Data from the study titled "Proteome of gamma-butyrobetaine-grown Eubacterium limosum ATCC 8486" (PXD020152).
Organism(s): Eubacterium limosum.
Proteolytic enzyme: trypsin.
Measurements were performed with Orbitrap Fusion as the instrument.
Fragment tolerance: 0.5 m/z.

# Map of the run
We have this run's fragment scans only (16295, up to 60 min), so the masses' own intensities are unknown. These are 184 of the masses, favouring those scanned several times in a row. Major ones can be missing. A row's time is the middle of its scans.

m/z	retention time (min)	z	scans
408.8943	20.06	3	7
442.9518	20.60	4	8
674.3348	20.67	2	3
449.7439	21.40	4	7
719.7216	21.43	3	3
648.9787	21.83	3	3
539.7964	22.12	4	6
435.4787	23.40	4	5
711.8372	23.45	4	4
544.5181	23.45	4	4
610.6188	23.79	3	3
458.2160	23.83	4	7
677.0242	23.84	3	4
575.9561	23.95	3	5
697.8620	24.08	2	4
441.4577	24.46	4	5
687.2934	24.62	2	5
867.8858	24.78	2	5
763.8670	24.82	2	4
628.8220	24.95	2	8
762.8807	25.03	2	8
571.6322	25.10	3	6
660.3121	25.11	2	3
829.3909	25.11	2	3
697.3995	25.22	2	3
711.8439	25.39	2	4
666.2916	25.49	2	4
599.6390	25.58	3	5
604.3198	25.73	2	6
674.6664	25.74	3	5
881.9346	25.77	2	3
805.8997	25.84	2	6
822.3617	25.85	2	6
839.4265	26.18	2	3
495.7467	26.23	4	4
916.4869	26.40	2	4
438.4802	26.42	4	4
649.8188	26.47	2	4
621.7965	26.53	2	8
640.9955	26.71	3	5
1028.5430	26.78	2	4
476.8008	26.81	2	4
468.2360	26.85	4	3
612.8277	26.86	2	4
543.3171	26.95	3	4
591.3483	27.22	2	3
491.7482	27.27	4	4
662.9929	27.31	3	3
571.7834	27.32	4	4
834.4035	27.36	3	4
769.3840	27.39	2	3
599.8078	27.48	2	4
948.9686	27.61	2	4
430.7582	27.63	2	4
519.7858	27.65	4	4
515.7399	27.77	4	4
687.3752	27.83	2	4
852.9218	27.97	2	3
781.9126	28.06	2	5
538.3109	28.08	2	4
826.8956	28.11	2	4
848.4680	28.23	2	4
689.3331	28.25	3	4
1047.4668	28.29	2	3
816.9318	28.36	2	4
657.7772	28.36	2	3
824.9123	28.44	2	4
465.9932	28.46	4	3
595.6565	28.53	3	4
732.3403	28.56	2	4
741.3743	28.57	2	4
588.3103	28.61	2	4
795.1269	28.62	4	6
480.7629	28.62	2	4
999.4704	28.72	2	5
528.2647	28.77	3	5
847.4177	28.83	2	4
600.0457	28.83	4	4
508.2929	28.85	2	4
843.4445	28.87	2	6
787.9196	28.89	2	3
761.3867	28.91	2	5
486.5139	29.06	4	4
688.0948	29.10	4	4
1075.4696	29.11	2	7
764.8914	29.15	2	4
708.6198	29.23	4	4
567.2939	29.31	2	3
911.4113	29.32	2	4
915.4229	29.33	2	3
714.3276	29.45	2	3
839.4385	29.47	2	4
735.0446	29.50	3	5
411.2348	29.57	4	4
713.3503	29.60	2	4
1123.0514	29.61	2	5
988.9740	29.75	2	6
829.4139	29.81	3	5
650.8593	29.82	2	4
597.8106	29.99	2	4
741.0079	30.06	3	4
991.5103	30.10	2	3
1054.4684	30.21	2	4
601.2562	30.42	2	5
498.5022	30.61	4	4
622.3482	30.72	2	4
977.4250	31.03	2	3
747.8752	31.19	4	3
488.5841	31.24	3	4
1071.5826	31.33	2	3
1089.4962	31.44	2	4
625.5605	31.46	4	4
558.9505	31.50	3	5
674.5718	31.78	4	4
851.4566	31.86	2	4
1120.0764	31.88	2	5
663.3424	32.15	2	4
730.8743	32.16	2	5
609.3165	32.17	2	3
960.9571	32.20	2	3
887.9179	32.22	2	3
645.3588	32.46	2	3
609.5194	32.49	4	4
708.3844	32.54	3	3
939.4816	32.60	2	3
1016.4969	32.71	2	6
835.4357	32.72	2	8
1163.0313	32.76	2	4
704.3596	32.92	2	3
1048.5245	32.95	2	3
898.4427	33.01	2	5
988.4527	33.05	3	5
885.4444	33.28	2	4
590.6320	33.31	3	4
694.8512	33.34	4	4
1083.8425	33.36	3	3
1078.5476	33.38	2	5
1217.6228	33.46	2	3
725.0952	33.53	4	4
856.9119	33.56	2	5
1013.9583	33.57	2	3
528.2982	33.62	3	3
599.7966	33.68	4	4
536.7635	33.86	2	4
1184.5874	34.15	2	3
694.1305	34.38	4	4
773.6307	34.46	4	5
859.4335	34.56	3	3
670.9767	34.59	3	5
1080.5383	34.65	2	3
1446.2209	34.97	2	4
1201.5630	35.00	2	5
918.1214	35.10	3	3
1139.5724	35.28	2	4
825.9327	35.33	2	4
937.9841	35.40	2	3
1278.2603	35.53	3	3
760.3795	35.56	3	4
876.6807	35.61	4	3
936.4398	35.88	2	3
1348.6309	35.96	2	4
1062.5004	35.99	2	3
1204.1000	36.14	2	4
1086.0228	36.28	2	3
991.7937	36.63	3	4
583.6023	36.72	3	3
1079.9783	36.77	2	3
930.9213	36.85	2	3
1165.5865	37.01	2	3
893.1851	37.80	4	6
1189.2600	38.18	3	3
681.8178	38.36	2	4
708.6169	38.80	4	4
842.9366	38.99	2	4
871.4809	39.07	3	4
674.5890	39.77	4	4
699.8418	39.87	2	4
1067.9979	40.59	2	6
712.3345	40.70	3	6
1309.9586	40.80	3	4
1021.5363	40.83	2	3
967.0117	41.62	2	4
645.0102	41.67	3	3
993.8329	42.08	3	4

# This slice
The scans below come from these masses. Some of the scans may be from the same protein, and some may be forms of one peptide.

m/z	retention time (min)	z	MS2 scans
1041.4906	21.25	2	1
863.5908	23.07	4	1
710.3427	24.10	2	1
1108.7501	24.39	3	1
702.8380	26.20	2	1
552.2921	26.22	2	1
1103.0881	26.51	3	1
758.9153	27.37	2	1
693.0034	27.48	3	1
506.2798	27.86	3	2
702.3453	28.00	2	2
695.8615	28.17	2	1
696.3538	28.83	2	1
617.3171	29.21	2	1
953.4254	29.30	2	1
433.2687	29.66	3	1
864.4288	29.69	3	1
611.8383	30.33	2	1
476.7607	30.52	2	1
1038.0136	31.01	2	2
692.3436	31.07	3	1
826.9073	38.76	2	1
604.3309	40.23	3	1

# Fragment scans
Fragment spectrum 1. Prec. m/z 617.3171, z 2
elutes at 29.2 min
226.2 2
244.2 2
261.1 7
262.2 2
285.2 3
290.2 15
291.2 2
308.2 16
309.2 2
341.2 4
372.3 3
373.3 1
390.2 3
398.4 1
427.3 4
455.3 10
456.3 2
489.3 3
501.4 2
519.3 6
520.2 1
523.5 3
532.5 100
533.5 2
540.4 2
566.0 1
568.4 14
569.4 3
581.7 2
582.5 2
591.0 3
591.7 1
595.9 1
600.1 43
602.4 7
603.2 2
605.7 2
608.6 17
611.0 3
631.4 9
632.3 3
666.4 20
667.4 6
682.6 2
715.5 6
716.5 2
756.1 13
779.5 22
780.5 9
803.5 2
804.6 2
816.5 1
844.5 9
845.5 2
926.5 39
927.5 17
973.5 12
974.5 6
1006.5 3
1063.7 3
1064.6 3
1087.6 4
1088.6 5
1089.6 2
Putative IDs:
  GIHFLFEENK (99%)
From: Dihydrolipoyl dehydrogenase (lpdA, A0AAC9QSL9)
Marked peaks:
- 532.5: y8 2+
- 926.5: y7
- 779.5: y6
- 666.4: y5
- 927.5: y7 isotope
- 608.6: precursor-H2O 2+
- 308.2: b3
- 290.2: b3-H2O
- 568.4: b5
- 973.5: b8
- 455.3: b4
- 844.5: b7
- 780.5: y6 isotope
- 261.1: y2
- 519.3: y4
- 974.5: b8 isotope
- 715.5: b6
- 667.4: y5 isotope
- 427.3: a4
- 1087.6: b9
- 569.4: b5 isotope
- 1063.7: y8
- 845.5: b7 isotope
- 456.3: b4 isotope
- 716.5: b6 isotope
- 520.2: y4 isotope

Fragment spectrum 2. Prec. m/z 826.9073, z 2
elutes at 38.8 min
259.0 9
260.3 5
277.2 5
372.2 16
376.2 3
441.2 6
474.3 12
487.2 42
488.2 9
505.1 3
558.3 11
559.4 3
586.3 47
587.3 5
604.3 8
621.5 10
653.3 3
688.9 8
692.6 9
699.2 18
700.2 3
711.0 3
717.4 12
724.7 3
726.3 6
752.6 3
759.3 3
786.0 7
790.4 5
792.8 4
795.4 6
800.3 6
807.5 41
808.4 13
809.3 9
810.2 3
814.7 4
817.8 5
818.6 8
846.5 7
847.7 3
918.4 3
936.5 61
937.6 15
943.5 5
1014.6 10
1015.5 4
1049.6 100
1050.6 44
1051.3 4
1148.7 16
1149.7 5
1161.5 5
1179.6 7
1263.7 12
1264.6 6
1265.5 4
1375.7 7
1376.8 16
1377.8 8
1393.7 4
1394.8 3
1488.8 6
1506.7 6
Putative IDs:
  EM[Oxidation]LDVLEDAFDVLK (99%)
From: Uncharacterized protein (B2M23_07320, A0AAC9QTN0)
Marked peaks:
- 1049.6: y9
- 936.5: y8
- 586.3: b5-H2O
- 1050.6: y9 isotope
- 487.2: b4-H2O
- 807.5: y7
- 372.2: b3-H2O
- 1148.7: y10
- 1376.8: y12
- 937.6: y8 isotope
- 808.4: y7 isotope
- 474.3: y4
- 717.4: b6
- 1263.7: y11
- 1014.6: b9-H2O
- 621.5: y5
- 692.6: y6
- 488.2: b4-H2O isotope
- 259.0: b2-H2O
- 604.3: b5
- 1377.8: y12 isotope
- 846.5: b7
- 1375.7: b12-H2O
- 1179.6: b10
- 1488.8: b13-H2O
- 1506.7: b13
- 1264.6: y11 isotope
- 1149.7: y10 isotope
- 943.5: b8-H2O
- 260.3: y2
- 277.2: b2
- 1161.5: b10-H2O
- 1393.7: b12
- 1015.5: b9-H2O isotope
- 918.4: y8-H2O
- 1394.8: b12 isotope

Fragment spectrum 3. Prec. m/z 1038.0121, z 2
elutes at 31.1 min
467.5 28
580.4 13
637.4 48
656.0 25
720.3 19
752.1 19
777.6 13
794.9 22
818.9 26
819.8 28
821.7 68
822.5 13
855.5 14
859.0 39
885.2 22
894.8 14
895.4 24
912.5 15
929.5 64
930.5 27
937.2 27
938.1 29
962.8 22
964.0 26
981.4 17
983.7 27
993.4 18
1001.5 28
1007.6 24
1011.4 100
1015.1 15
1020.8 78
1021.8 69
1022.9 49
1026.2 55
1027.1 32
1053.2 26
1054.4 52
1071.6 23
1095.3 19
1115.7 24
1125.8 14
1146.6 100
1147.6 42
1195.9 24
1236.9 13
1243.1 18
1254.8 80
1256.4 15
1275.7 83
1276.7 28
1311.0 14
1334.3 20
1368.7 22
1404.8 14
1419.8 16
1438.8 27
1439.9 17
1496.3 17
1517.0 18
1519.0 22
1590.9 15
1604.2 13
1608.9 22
Putative IDs:
  TVNEDLKEPLDALGIC[Carbamidomethyl]C[Carbamidomethyl]K (99%)
From: Uncharacterized protein (B2M23_18505, A0AAC9QYF8)
Marked peaks:
- 1146.6: y10
- 1275.7: y11
- 1254.8: b11
- 821.7: y7
- 929.5: b8
- 637.4: y5
- 1147.6: y10 isotope
- 938.1: y16 2+
- 467.5: y3
- 1276.7: y11 isotope
- 1438.8: b13
- 930.5: b8 isotope
- 1608.9: b15
- 885.2: b16 2+
- 1517.0: y13
- 1439.9: b13 isotope
- 912.5: b8-NH3
- 1590.9: b15-H2O
- 822.5: y7 isotope
- 580.4: y4

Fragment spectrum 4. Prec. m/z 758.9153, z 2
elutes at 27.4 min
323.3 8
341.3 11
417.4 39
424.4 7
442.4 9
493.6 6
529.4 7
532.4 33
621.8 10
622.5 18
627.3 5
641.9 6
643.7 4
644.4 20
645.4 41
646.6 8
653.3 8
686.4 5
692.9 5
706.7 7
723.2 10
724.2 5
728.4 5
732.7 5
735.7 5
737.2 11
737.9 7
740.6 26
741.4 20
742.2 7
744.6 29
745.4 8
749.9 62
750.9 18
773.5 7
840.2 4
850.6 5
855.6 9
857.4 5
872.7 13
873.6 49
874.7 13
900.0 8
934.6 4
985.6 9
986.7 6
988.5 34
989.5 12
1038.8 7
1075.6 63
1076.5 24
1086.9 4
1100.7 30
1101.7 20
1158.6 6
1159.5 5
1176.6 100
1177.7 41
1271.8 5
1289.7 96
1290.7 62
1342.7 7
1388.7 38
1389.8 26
Putative IDs:
  KVITSDEVLDLER (99%)
From: Dihydrolipoyl dehydrogenase (lpdA, A0AAC9QSL9)
Marked peaks:
- 1176.6: y10
- 1289.7: y11
- 1075.6: y9
- 1290.7: y11 isotope
- 749.9: precursor-H2O 2+
- 873.6: y7
- 1177.7: y10 isotope
- 645.4: y5
- 417.4: y3
- 1388.7: y12
- 988.5: y8
- 532.4: y4
- 1100.7: b10
- 744.6: y6
- 1389.8: y12 isotope
- 1076.5: y9 isotope
- 644.4: b6
- 1101.7: b10 isotope
- 874.7: y7 isotope
- 989.5: y8 isotope
- 341.3: b3
- 442.4: b4
- 985.6: b9
- 745.4: y6 isotope
- 323.3: b3-H2O
- 646.6: y5 isotope
- 773.5: b7
- 1342.7: b12
- 529.4: b5
- 424.4: b4-H2O
- 1158.6: y10-H2O
- 986.7: b9 isotope
- 1271.8: y11-H2O
- 1159.5: y10-H2O isotope

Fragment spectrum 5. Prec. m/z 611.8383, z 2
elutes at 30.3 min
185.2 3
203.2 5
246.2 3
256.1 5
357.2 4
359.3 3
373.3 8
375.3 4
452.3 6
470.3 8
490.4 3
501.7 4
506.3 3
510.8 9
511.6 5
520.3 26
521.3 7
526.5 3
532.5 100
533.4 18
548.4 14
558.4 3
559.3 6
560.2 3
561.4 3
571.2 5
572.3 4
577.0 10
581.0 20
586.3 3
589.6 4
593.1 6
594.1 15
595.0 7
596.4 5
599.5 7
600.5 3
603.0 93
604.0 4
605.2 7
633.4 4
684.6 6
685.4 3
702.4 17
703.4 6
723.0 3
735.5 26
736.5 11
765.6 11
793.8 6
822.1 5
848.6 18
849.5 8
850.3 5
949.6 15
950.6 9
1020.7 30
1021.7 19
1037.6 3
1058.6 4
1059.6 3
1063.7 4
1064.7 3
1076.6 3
Putative IDs:
  TTATINDFLVK (99%)
From: Carbamoyl phosphate synthase small chain (carA, A0AAC9QTG3)
Marked peaks:
- 603.0: precursor-H2O 2+
- 1020.7: y9
- 735.5: y6
- 1021.7: y9 isotope
- 848.6: y7
- 949.6: y8
- 736.5: y6 isotope
- 510.8: y9 2+
- 950.6: y8 isotope
- 849.5: y7 isotope
- 470.3: b5-H2O
- 203.2: b2
- 256.1: b3-H2O
- 357.2: b4-H2O
- 375.3: b4
- 1058.6: b10-H2O
- 1076.6: b10
- 359.3: y3
- 185.2: b2-H2O
- 506.3: y4

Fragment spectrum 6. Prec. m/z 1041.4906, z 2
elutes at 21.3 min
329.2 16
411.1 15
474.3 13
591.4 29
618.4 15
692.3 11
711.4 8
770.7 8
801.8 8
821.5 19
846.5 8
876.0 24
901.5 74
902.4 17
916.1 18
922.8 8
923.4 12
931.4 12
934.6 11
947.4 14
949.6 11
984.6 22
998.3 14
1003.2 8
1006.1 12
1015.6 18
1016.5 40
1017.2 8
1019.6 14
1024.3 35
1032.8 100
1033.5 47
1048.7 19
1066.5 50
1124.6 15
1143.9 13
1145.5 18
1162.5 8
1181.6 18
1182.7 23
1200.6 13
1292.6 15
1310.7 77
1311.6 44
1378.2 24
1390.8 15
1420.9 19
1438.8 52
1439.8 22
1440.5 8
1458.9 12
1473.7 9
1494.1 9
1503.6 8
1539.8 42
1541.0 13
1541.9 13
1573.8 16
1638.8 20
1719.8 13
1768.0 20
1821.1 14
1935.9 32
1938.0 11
Putative IDs:
  NTVEVTKEDGSTETVETDK (99%)
From: Dihydrolipoyl dehydrogenase (lpdA, A0AAC9QSL9)
Marked peaks:
- 1032.8: precursor-H2O 2+
- 1310.7: y12
- 901.5: b8
- 1438.8: y13
- 1066.5: y10
- 1033.5: precursor-NH3 2+
- 1311.6: y12 isotope
- 1539.8: y14
- 1016.5: b9
- 1935.9: b18
- 591.4: y5
- 984.6: y18 2+
- 1439.8: y13 isotope
- 1768.0: y16
- 1638.8: y15
- 821.5: y7
- 1181.6: y11
- 902.4: b8 isotope
- 1573.8: b15-NH3
- 1292.6: y12-H2O
- 1390.8: b13
- 474.3: y4-H2O
- 1719.8: b16
- 1541.0: y14 isotope
- 692.3: y6
- 1473.7: b14-H2O
- 770.7: y14 2+

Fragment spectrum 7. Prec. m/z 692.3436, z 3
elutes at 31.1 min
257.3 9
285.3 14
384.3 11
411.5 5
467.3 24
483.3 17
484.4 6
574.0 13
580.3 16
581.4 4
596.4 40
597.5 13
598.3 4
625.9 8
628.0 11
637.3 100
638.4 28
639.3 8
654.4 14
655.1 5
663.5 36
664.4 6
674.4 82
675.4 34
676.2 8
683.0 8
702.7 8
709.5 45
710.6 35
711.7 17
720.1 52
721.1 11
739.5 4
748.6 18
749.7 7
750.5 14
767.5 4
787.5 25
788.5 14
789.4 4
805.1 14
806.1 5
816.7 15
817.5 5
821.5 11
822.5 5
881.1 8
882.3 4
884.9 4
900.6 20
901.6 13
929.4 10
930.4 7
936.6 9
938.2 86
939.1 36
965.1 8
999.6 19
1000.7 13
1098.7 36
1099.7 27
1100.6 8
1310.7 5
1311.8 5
The same neutral mass as scan 3, in a different charge state and at about the same time. Recurring here: scan 3's b8, b16 2+, y3, y4, y5, y7 and y16 2+.
Putative IDs:
  TVNEDLKEPLDALGIC[Carbamidomethyl]C[Carbamidomethyl]K (99%)
From: Uncharacterized protein (B2M23_18505, A0AAC9QYF8)
Marked peaks:
- 637.3: y5
- 938.2: y16 2+
- 720.1: b13 2+
- 663.5: b12 2+
- 467.3: y3
- 748.6: b14 2+
- 580.3: y4
- 816.7: y14 2+
- 750.5: y6
- 805.1: b15 2+
- 654.4: b6-H2O or b12-H2O 2+
- 574.0: y10 2+
- 821.5: y7
- 628.0: b11 2+
- 929.4: b8
- 936.6: y8
- 702.7: y12 2+
- 881.1: y15 2+
- 965.1: b17 2+
- 625.9: y16 3+
- 930.4: b8 isotope
- 411.5: y7 2+
- 822.5: y7 isotope
- 739.5: b14-H2O 2+
- 581.4: y4 isotope
- 884.9: b16 2+

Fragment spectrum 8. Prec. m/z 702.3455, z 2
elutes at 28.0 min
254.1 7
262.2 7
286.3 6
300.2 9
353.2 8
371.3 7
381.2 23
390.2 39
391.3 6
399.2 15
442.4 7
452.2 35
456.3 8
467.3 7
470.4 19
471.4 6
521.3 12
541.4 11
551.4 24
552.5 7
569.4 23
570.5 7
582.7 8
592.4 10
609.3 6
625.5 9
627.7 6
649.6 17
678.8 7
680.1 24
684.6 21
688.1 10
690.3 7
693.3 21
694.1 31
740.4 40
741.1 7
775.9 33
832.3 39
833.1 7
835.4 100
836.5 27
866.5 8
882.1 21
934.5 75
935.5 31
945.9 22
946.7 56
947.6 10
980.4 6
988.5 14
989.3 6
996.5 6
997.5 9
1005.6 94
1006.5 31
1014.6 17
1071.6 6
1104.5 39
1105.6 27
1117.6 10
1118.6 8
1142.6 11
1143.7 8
Putative IDs:
  EGIVAVENAMGADK (99%)
From: Dihydrolipoyl dehydrogenase (lpdA, A0AAC9QSL9)
Marked peaks:
- 835.4: y8
- 1005.6: y10
- 934.5: y9
- 1104.5: y11
- 390.2: y4
- 452.2: b5-H2O
- 935.5: y9 isotope
- 1006.5: y10 isotope
- 836.5: y8 isotope
- 1105.6: y11 isotope
- 551.4: b6-H2O
- 381.2: b4-H2O
- 569.4: b6
- 693.3: precursor-H2O 2+
- 470.4: b5
- 1014.6: b10
- 399.2: b4
- 988.5: y10-NH3
- 521.3: y5
- 1142.6: b12
- 541.4: a6
- 592.4: y6
- 300.2: b3
- 997.5: b10-NH3
- 866.5: b9-NH3
- 1143.7: b12 isotope
- 442.4: a5
- 552.5: b6-H2O isotope
- 570.5: b6 isotope
- 262.2: y2
- 371.3: a4
- 996.5: b10-H2O
- 1071.6: b11
- 471.4: b5 isotope
- 989.3: y10-NH3 isotope
- 391.3: y4 isotope

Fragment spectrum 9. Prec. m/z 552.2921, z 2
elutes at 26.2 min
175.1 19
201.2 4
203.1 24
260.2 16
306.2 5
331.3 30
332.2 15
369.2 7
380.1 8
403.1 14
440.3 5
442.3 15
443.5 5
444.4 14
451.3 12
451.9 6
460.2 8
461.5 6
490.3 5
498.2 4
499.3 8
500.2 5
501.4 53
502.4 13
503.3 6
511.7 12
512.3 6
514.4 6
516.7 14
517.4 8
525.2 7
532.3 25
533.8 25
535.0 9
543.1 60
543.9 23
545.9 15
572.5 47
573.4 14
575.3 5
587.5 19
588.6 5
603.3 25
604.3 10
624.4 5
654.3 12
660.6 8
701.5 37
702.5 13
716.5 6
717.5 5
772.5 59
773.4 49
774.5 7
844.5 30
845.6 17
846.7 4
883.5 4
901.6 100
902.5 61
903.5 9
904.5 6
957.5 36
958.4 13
Putative IDs:
  AMEAEAGLALK (99%)
From: Uncharacterized protein (B2M23_18505, A0AAC9QYF8)
Marked peaks:
- 901.6: y9
- 902.5: y9 isotope
- 543.1: precursor-H2O 2+
- 772.5: y8
- 501.4: y5
- 572.5: y6
- 701.5: y7
- 957.5: b10
- 844.5: b9
- 331.3: y3
- 532.3: b5
- 603.3: b6
- 203.1: b2
- 175.1: a2
- 845.6: b9 isotope
- 260.2: y2
- 332.2: b3
- 444.4: y4
- 573.4: y6 isotope
- 403.1: b4
- 702.5: y7 isotope
- 958.4: b10 isotope
- 502.4: y5 isotope
- 451.3: y9 2+
- 604.3: b6 isotope
- 514.4: b5-H2O
- 883.5: y9-H2O

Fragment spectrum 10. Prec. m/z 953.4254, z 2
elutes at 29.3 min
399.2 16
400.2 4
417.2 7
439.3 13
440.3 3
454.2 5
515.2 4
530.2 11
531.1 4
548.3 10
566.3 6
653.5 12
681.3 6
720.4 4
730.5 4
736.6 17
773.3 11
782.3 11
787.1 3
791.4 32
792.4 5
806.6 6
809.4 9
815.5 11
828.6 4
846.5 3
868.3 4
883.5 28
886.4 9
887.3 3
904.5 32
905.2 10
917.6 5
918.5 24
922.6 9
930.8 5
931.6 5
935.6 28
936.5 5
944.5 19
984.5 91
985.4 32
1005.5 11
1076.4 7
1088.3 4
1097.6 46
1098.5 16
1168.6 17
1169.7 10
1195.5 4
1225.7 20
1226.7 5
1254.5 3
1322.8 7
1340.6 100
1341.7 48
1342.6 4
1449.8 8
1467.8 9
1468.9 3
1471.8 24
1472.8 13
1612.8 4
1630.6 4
Putative IDs:
  EFGTMN[Deamidated]GAITTEDVYEK (99%)
From: Carbamoyl phosphate synthase small chain (carA, A0AAC9QTG3)
Marked peaks:
- 1340.6: y12
- 984.5: y8
- 1341.7: y12 isotope
- 1097.6: y9
- 985.4: y8 isotope
- 904.5: b9-H2O
- 791.4: b8-H2O
- 883.5: y7
- 1471.8: y13
- 1225.7: y11
- 944.5: precursor-H2O 2+
- 1168.6: y10
- 736.6: y13 2+
- 1098.5: y9 isotope
- 439.3: y3
- 1472.8: y13 isotope
- 653.5: y5
- 782.3: y6
- 1005.5: b10-H2O
- 815.5: y15 2+
- 1169.7: y10 isotope
- 548.3: b5-H2O
- 1467.8: b14
- 922.6: b9
- 809.4: b8
- 1449.8: b14-H2O
- 417.2: b4-H2O
- 1322.8: y12-H2O
- 566.3: b5
- 806.6: y15-H2O 2+
- 681.3: b6
- 1226.7: y11 isotope
- 720.4: b7-H2O
- 1630.6: b15
- 440.3: y3 isotope
- 787.1: y14 2+
- 1468.9: b14 isotope

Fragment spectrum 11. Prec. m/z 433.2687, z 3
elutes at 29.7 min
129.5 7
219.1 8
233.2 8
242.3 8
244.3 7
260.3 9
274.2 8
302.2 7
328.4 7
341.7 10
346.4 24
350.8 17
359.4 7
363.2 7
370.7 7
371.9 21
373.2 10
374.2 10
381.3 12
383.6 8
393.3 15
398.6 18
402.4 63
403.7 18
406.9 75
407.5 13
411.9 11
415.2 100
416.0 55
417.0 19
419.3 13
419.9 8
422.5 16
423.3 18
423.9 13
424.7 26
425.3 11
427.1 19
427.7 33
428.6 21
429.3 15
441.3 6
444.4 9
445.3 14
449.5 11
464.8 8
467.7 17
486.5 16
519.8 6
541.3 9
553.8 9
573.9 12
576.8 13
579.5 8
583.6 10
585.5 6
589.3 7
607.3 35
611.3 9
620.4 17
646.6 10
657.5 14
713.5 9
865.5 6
Putative IDs:
  KLMAPGDVILIK (99%)
From: UDP-N-acetylmuramoyl-tripeptide--D-alanyl-D-alanine ligase (murF, A0ABT5ULY1)
Marked peaks:
- 406.9: b8 2+
- 350.8: y6 2+
- 486.5: y4
- 373.2: y3 or b3
- 444.4: b4
- 541.3: b5
- 260.3: y2
- 713.5: b7
- 242.3: b2 or y2-H2O

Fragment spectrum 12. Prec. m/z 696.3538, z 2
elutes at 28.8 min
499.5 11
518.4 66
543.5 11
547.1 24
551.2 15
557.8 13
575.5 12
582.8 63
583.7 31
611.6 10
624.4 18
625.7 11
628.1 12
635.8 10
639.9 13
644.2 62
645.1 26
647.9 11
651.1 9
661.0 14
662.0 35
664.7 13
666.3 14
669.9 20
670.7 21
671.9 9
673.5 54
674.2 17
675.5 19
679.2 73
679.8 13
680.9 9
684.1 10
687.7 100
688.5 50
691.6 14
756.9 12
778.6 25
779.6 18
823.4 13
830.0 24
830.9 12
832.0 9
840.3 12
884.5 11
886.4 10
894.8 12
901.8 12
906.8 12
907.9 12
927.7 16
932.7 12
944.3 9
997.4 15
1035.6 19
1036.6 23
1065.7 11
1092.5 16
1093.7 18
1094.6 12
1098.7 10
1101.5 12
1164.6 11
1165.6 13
Putative IDs:
  LNAGPC[Carbamidomethyl]GFN[Deamidated]TVIK (95%)
From: Uncharacterized protein (B2M23_18505, A0AAC9QYF8)
Marked peaks:
- 687.7: precursor-H2O 2+
- 582.8: y11 2+
- 1036.6: y9
- 779.6: y7
- 1093.7: y10
- 639.9: y12 2+
- 575.5: y5
- 1094.6: y10 isotope
- 1164.6: y11

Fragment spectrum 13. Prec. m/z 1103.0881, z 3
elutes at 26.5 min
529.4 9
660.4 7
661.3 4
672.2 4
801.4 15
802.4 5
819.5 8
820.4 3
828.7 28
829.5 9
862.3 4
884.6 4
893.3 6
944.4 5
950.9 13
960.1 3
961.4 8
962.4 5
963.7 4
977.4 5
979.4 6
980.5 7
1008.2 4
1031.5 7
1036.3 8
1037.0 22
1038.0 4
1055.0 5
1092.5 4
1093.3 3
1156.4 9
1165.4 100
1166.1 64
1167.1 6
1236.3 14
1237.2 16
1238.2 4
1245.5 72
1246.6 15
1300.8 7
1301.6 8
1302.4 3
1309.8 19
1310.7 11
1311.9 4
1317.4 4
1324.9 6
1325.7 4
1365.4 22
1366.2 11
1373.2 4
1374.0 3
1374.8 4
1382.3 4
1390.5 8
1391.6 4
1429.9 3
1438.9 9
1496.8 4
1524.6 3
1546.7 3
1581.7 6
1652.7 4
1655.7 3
Putative IDs:
  ESSEEQEC[Carbamidomethyl]PC[Carbamidomethyl]GDDEPESHIDDSDMPDGLK (99%)
From: Uncharacterized protein (B2M23_07320, A0AAC9QTN0)
Marked peaks:
- 1165.4: y21 2+
- 828.7: y15 2+
- 1309.8: y23 2+
- 801.4: b7-H2O
- 1236.3: b10
- 950.9: y17 2+
- 1438.9: b25 2+
- 529.4: y5
- 961.4: b8-H2O
- 660.4: y6
- 979.4: b8
- 977.4: y9
- 1008.2: y18 2+
- 1092.5: y10
- 862.3: y8
- 1325.7: y12-NH3
- 661.3: y6 isotope
- 1652.7: b14
- 1093.3: y10 isotope
- 1524.6: b27 2+
- 1655.7: y15

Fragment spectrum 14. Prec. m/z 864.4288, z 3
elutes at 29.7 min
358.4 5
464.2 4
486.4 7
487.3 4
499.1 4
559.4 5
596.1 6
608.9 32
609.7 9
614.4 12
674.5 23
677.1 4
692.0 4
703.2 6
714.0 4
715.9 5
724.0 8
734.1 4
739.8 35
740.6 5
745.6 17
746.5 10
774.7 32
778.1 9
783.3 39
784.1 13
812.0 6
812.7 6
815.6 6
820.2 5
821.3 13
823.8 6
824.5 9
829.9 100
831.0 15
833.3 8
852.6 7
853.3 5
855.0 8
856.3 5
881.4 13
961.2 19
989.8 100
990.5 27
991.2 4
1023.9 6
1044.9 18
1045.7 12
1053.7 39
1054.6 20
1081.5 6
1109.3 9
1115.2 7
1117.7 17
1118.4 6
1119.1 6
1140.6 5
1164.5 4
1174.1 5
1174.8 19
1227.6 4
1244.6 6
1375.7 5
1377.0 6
Putative IDs:
  MLLQQGC[Carbamidomethyl]NVTVMPASSTVDDIRR (99%)
From: Carbamoyl phosphate synthase small chain (carA, A0AAC9QTG3)
Marked peaks:
- 989.8: y18 2+
- 1053.7: y19 2+
- 783.3: y21 3+
- 608.9: y11 2+
- 774.7: y14 2+
- 674.5: y5 or y12 2+
- 961.2: y17 2+
- 745.6: y20 3+
- 1117.7: y20 2+ or a10
- 881.4: y16 2+
- 614.4: b5
- 724.0: y13 2+
- 486.4: b4
- 1244.6: b11
- 1375.7: b12
- 1174.1: y21 2+
- 358.4: b3
- 559.4: y4
- 1227.6: b11-NH3

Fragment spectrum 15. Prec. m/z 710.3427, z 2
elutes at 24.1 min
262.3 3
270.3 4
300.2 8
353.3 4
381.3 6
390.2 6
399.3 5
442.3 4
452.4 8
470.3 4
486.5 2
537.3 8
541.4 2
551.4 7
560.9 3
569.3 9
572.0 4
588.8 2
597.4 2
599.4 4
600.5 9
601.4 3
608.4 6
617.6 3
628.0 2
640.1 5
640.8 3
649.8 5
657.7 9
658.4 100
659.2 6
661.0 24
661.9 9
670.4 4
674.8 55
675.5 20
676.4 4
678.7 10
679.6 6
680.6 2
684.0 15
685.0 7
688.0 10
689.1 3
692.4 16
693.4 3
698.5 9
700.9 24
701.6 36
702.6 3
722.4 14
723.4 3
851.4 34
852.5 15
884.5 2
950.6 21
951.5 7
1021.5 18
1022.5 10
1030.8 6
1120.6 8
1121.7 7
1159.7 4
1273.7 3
Compared with scan 8, this peptide measures about 15.99 Da heavier. Recurring here: scan 8's b3, b4, b5, b6, y2 and y4. Moved by the same mass: scan 8's y5 to 537.3, y6 to 608.4, y8 to 851.4, y9 to 950.6, y10 to 1021.5.
Putative IDs:
  EGIVAVENAM[Oxidation]GADK (99%)
From: Dihydrolipoyl dehydrogenase (lpdA, A0AAC9QSL9)
Marked peaks:
- 701.6: precursor-H2O 2+
- 851.4: y8
- 950.6: y9
- 1021.5: y10
- 852.5: y8 isotope
- 722.4: y7
- 1022.5: y10 isotope
- 698.5: b7
- 569.3: b6
- 300.2: b3
- 1120.6: y11
- 452.4: b5-H2O
- 537.3: y5
- 951.5: y9 isotope
- 551.4: b6-H2O
- 381.3: b4-H2O
- 608.4: y6
- 390.2: y4
- 399.3: b4
- 470.3: b5
- 442.3: a5
- 670.4: a7
- 262.3: y2
- 723.4: y7 isotope
- 560.9: y11 2+
- 541.4: a6

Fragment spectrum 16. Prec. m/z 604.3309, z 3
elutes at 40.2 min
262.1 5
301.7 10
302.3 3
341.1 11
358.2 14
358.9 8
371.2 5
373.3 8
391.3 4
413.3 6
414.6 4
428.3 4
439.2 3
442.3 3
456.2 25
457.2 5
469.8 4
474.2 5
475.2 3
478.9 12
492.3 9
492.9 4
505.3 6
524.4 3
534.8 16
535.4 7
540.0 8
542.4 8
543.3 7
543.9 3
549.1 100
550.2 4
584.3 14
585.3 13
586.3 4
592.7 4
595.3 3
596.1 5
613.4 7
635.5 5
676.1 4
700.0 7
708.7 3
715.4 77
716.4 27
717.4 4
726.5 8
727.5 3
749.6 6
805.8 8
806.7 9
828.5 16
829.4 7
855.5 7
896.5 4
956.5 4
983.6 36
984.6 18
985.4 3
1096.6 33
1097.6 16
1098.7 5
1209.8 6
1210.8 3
Putative IDs:
  VTIVEALEQILPNEDK (99%)
From: Dihydrolipoyl dehydrogenase (lpdA, A0AAC9QSL9)
Marked peaks:
- 549.1: b10 2+
- 715.4: y6
- 983.6: b9
- 1096.6: b10
- 716.4: y6 isotope
- 984.6: b9 isotope
- 828.5: y7
- 1097.6: b10 isotope
- 584.3: y5-H2O
- 358.2: y6 2+
- 478.9: y8 2+
- 301.7: y5 2+
- 492.3: b9 2+
- 726.5: b7
- 373.3: y3-H2O
- 542.4: b5
- 613.4: b6
- 829.4: y7 isotope
- 700.0: y12 2+
- 855.5: b8
- 413.3: b4
- 1209.8: b11
- 749.6: y13 2+
- 505.3: y4
- 262.1: y2
- 635.5: y11 2+
- 391.3: y3
- 428.3: b8 2+
- 956.5: y8
- 524.4: b5-H2O
- 1210.8: b11 isotope
- 727.5: b7 isotope

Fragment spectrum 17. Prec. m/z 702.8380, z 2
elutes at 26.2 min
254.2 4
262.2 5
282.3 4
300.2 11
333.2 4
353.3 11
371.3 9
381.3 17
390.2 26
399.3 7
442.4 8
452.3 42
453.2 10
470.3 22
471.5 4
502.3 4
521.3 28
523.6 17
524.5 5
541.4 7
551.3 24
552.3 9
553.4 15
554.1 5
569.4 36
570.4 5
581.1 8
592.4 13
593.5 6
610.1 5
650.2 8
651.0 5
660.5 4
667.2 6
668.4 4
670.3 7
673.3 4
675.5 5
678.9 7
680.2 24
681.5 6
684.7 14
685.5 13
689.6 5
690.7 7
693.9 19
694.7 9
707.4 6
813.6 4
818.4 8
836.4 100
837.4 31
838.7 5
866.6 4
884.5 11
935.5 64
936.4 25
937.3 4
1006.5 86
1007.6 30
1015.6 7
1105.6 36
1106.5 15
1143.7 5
Compared with scan 8, the neutral mass is about 0.98 Da heavier. Shared peaks include scan 8's b3, b4, b5, b6, y2, y4, y5 and y6.
Putative IDs:
  EGIVAVEN[Deamidated]AMGADK (99%)
From: Dihydrolipoyl dehydrogenase (lpdA, A0AAC9QSL9)
Marked peaks:
- 836.4: y8
- 1006.5: y10
- 935.5: y9
- 452.3: b5-H2O
- 569.4: b6
- 1105.6: y11
- 837.4: y8 isotope
- 1007.6: y10 isotope
- 521.3: y5
- 390.2: y4
- 936.4: y9 isotope
- 551.3: b6-H2O
- 470.3: b5
- 693.9: precursor-H2O 2+
- 381.3: b4-H2O
- 1106.5: y11 isotope
- 553.4: y11 2+
- 592.4: y6
- 300.2: b3
- 884.5: b9
- 453.2: b5-H2O isotope
- 371.3: a4
- 552.3: b6-H2O isotope
- 442.4: a5
- 818.4: y8-H2O
- 1015.6: b10
- 541.4: a6
- 399.3: b4
- 593.5: y6 isotope
- 707.4: y7
- 570.4: b6 isotope
- 1143.7: b12
- 262.2: y2
- 813.6: b8
- 282.3: b3-H2O
- 866.6: b9-H2O
- 471.5: b5 isotope
- 333.2: y3

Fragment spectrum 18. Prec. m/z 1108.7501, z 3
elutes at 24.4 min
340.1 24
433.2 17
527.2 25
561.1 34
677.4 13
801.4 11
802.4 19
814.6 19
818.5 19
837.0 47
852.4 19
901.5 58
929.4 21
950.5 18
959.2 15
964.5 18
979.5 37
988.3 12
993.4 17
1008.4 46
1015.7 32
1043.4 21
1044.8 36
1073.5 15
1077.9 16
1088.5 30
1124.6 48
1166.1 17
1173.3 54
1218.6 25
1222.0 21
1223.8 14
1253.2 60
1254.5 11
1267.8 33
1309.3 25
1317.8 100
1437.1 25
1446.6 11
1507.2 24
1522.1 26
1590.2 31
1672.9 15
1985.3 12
Putative IDs:
  ESSEEQEC[Carbamidomethyl]PC[Carbamidomethyl]GDDEPESHIDDSDM[Oxidation]PDGLK with an M+1 precursor (85%)
From: Uncharacterized protein (B2M23_07320, A0AAC9QTN0)
Marked peaks:
- 1317.8: y23 2+
- 1253.2: y22 2+
- 1173.3: y21 2+
- 1124.6: y20 2+
- 979.5: b8
- 1044.8: y19 2+
- 1015.7: y18 2+
- 1437.1: y25-H2O 2+
- 964.5: y25 3+
- 433.2: b4
- 1166.1: b20 2+
- 993.4: y9
- 1223.8: b21 2+
- 801.4: b7-H2O

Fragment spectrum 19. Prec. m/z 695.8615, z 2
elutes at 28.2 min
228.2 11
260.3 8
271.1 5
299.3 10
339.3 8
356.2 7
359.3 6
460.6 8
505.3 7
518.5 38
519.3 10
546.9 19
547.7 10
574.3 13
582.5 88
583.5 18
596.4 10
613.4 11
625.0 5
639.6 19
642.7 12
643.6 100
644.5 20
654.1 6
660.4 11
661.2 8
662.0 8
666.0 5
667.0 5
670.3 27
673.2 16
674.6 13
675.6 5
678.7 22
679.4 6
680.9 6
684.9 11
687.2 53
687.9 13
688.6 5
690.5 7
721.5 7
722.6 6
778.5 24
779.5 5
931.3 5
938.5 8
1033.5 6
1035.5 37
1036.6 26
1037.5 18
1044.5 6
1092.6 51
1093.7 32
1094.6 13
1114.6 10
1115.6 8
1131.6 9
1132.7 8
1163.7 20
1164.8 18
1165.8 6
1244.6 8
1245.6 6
Putative IDs:
  LNAGPC[Carbamidomethyl]GFNTVIK (99%)
From: Uncharacterized protein (B2M23_18505, A0AAC9QYF8)
Marked peaks:
- 582.5: y11 2+
- 687.2: precursor-H2O 2+
- 1092.6: y10
- 518.5: y9 2+
- 1035.5: y9
- 1093.7: y10 isotope
- 670.3: b7
- 1036.6: y9 isotope
- 778.5: y7
- 1163.7: y11
- 546.9: y10 2+
- 639.6: y12 2+
- 1164.8: y11 isotope
- 574.3: y5
- 228.2: b2
- 613.4: b6
- 299.3: b3
- 1131.6: b11
- 1244.6: b12
- 339.3: b4-NH3
- 260.3: y2
- 938.5: y8
- 1132.7: b11 isotope
- 356.2: b4
- 721.5: y6
- 359.3: y3
- 1245.6: b12 isotope
- 271.1: a3
- 931.3: b9
- 779.5: y7 isotope

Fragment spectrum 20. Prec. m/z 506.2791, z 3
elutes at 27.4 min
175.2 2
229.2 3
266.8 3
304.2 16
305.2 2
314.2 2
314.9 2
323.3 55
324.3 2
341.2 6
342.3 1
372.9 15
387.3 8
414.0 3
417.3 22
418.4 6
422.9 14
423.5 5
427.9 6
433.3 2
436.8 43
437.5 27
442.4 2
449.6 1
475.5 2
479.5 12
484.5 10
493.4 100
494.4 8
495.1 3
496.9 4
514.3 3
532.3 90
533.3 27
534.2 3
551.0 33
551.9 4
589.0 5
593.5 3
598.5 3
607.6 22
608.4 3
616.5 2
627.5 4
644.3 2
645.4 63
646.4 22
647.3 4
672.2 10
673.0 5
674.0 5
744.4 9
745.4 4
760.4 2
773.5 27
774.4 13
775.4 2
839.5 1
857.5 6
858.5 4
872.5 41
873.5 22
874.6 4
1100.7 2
The same neutral mass as scan 4, in a different charge state and at about the same time. Recurring here: that scan's b4, b6, b7, b10, y3, y4, y5 and y6.
Putative IDs:
  KVITSDEVLDLER (99%)
From: Dihydrolipoyl dehydrogenase (lpdA, A0AAC9QSL9)
Marked peaks:
- 493.4: b9 2+
- 532.3: y4
- 645.4: y5
- 436.8: b8 2+
- 872.5: b8
- 551.0: b10 2+
- 533.3: y4 isotope
- 773.5: b7
- 437.5: y7 2+
- 646.4: y5 isotope
- 417.3: y3
- 607.6: b11 2+
- 304.2: y2
- 372.9: y6 2+
- 774.4: b7 isotope
- 672.2: b12 2+
- 484.5: b9-H2O 2+
- 744.4: y6
- 387.3: b7 2+
- 341.2: b3
- 418.4: y3 isotope
- 589.0: y10 2+
- 745.4: y6 isotope
- 514.3: y4-H2O
- 266.8: y4 2+
- 598.5: b11-H2O 2+
- 644.3: b6
- 175.2: y1
- 442.4: b4
- 1100.7: b10

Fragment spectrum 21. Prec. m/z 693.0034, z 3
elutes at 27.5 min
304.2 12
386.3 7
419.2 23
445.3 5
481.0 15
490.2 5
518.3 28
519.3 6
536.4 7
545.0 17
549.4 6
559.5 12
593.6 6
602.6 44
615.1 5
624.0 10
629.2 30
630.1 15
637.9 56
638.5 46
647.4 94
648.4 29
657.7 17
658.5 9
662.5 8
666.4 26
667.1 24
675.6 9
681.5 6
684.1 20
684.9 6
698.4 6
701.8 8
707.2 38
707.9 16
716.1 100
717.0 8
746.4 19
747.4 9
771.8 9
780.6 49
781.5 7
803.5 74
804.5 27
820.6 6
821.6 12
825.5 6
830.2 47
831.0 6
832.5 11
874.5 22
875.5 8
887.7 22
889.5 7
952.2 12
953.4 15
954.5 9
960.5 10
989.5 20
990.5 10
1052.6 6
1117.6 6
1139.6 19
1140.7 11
Putative IDs:
  RSFVDNLGAQDAGVEVDER (99%)
From: Dihydrolipoyl dehydrogenase (lpdA, A0AAC9QSL9)
Marked peaks:
- 716.1: b14 2+
- 647.4: y5
- 803.5: y7
- 637.9: b12 2+
- 780.6: b15 2+
- 830.2: b16 2+
- 602.6: b11 2+
- 648.4: y5 isotope
- 518.3: y4
- 804.5: y7 isotope
- 666.4: b13 2+
- 419.2: y3
- 887.7: b17 2+
- 874.5: y8
- 989.5: y9
- 746.4: y6
- 545.0: b10 2+
- 481.0: b9 2+
- 304.2: y2
- 952.2: b18 2+ or y18-H2O 2+
- 559.5: y10 2+
- 832.5: b7
- 960.5: b9
- 990.5: y9 isotope
- 747.4: y6 isotope
- 875.5: y8 isotope
- 889.5: b8
- 519.3: y4 isotope
- 1117.6: y10
- 490.2: b4
- 445.3: b8 2+

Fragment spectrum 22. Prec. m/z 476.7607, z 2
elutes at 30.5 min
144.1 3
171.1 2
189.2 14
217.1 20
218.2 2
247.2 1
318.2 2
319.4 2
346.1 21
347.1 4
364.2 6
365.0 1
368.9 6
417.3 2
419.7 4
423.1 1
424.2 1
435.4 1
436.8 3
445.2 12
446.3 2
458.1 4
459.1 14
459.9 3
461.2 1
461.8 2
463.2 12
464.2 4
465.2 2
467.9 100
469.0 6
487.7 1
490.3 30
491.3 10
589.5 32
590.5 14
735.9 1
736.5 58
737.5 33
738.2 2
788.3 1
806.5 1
Putative IDs:
  DTFVPVFK (99%)
From: Uncharacterized protein (B2M23_07320, A0AAC9QTN0)
Marked peaks:
- 467.9: precursor-H2O 2+
- 736.5: y6
- 737.5: y6 isotope
- 589.5: y5
- 490.3: y4
- 346.1: b3-H2O
- 217.1: b2
- 590.5: y5 isotope
- 189.2: a2
- 445.2: b4-H2O
- 463.2: b4
- 491.3: y4 isotope
- 364.2: b3
- 368.9: y6 2+
- 464.2: b4 isotope
- 446.3: b4-H2O isotope

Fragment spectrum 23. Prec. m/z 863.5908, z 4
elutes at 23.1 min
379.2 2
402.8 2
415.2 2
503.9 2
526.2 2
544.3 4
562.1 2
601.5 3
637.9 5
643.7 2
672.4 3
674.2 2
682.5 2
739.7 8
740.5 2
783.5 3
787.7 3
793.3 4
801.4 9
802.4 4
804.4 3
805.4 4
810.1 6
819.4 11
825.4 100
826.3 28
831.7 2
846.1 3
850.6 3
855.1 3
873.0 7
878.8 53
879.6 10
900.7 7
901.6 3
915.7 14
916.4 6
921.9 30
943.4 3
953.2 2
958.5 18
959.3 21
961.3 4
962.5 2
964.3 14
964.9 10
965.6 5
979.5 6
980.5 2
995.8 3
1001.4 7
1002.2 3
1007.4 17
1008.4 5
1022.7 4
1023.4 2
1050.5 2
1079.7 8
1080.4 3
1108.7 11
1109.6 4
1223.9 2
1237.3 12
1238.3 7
Relative to scan 13, this peptide measures about 144.09 Da heavier. Recurring here: scan 13's b8. Shifted by that mass, divided by the ion's charge: that scan's y6 to 804.4 (y7 here), y15 2+ to 900.7 (y16 2+ here), y17 2+ to 1022.7 (y18 2+ here), y21 2+ to 1237.3 (y22 2+ here).
Putative IDs:
  ESSEEQEC[Carbamidomethyl]PC[Carbamidomethyl]GDDEPESHIDDSDM[Oxidation]PDGLKK (90%)
From: Uncharacterized protein (B2M23_07320, A0AAC9QTN0)
Marked peaks:
- 825.4: y22 3+
- 878.8: y23 3+
- 1007.4: y26 3+
- 964.3: y25 3+
- 1237.3: y22 2+
- 819.4: b7
- 1108.7: y20 2+ or b19 2+
- 964.9: y17 2+
- 801.4: b7-H2O
- 900.7: y16 2+
- 979.5: b8
- 544.3: b5-H2O
- 961.3: b8-H2O
- 802.4: b7-H2O isotope
- 1022.7: y18 2+
- 804.4: y7
- 980.5: b8 isotope
- 962.5: b8-H2O isotope
- 562.1: b5
- 415.2: b4-H2O

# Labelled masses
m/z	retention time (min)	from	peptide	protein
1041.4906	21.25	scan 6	NTVEVTKEDGSTETVETDK	lpdA
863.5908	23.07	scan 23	ESSEEQEC[Carbamidomethyl]PC[Carbamidomethyl]GDDEPESHIDDSDM[Oxidation]PDGLKK	Uncharacterized protein (A0AAC9QTN0)
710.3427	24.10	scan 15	EGIVAVENAM[Oxidation]GADK	lpdA
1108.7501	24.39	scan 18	ESSEEQEC[Carbamidomethyl]PC[Carbamidomethyl]GDDEPESHIDDSDM[Oxidation]PDGLK with an M+1 precursor	Uncharacterized protein (A0AAC9QTN0)
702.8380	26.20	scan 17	EGIVAVEN[Deamidated]AMGADK	lpdA
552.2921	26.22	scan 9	AMEAEAGLALK	Uncharacterized protein (A0AAC9QYF8)
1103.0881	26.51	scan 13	ESSEEQEC[Carbamidomethyl]PC[Carbamidomethyl]GDDEPESHIDDSDMPDGLK	Uncharacterized protein (A0AAC9QTN0)
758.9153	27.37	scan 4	KVITSDEVLDLER	lpdA
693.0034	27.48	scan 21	RSFVDNLGAQDAGVEVDER	lpdA
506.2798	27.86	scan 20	KVITSDEVLDLER	lpdA
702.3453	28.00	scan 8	EGIVAVENAMGADK	lpdA
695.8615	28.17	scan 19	LNAGPC[Carbamidomethyl]GFNTVIK	Uncharacterized protein (A0AAC9QYF8)
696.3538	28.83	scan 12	LNAGPC[Carbamidomethyl]GFN[Deamidated]TVIK	Uncharacterized protein (A0AAC9QYF8)
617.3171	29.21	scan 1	GIHFLFEENK	lpdA
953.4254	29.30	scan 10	EFGTMN[Deamidated]GAITTEDVYEK	carA
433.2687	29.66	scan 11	KLMAPGDVILIK	murF
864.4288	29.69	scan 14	MLLQQGC[Carbamidomethyl]NVTVMPASSTVDDIRR	carA
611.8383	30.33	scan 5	TTATINDFLVK	carA
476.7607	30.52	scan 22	DTFVPVFK	Uncharacterized protein (A0AAC9QTN0)
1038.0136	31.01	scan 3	TVNEDLKEPLDALGIC[Carbamidomethyl]C[Carbamidomethyl]K	Uncharacterized protein (A0AAC9QYF8)
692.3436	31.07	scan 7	TVNEDLKEPLDALGIC[Carbamidomethyl]C[Carbamidomethyl]K	Uncharacterized protein (A0AAC9QYF8)
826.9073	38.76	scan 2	EM[Oxidation]LDVLEDAFDVLK	Uncharacterized protein (A0AAC9QTN0)
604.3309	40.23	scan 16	VTIVEALEQILPNEDK	lpdA

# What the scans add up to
- Scans 1, 4, 6, 8, 15, 16, 17, 20 and 21: 6 peptides of Dihydrolipoyl dehydrogenase (lpdA, A0AAC9QSL9). These scans cover residues 94-103, 117-135, 156-168, 196-211, 266-284 and 319-332 of its 457 residues.
- Scans 2, 13, 18, 22 and 23: 4 peptides of Uncharacterized protein (B2M23_07320, A0AAC9QTN0). These scans cover residues 60-97 and 111-124 of its 188 residues.
- Scans 3, 7, 9, 12 and 19: 3 peptides of Uncharacterized protein (B2M23_18505, A0AAC9QYF8). These scans cover residues 6-18, 40-57 and 87-97 of its 105 residues.
- Scans 5, 10 and 14: 3 peptides of Carbamoyl phosphate synthase small chain (carA, A0AAC9QTG3). These scans cover residues 99-109, 129-145 and 197-219 of its 370 residues.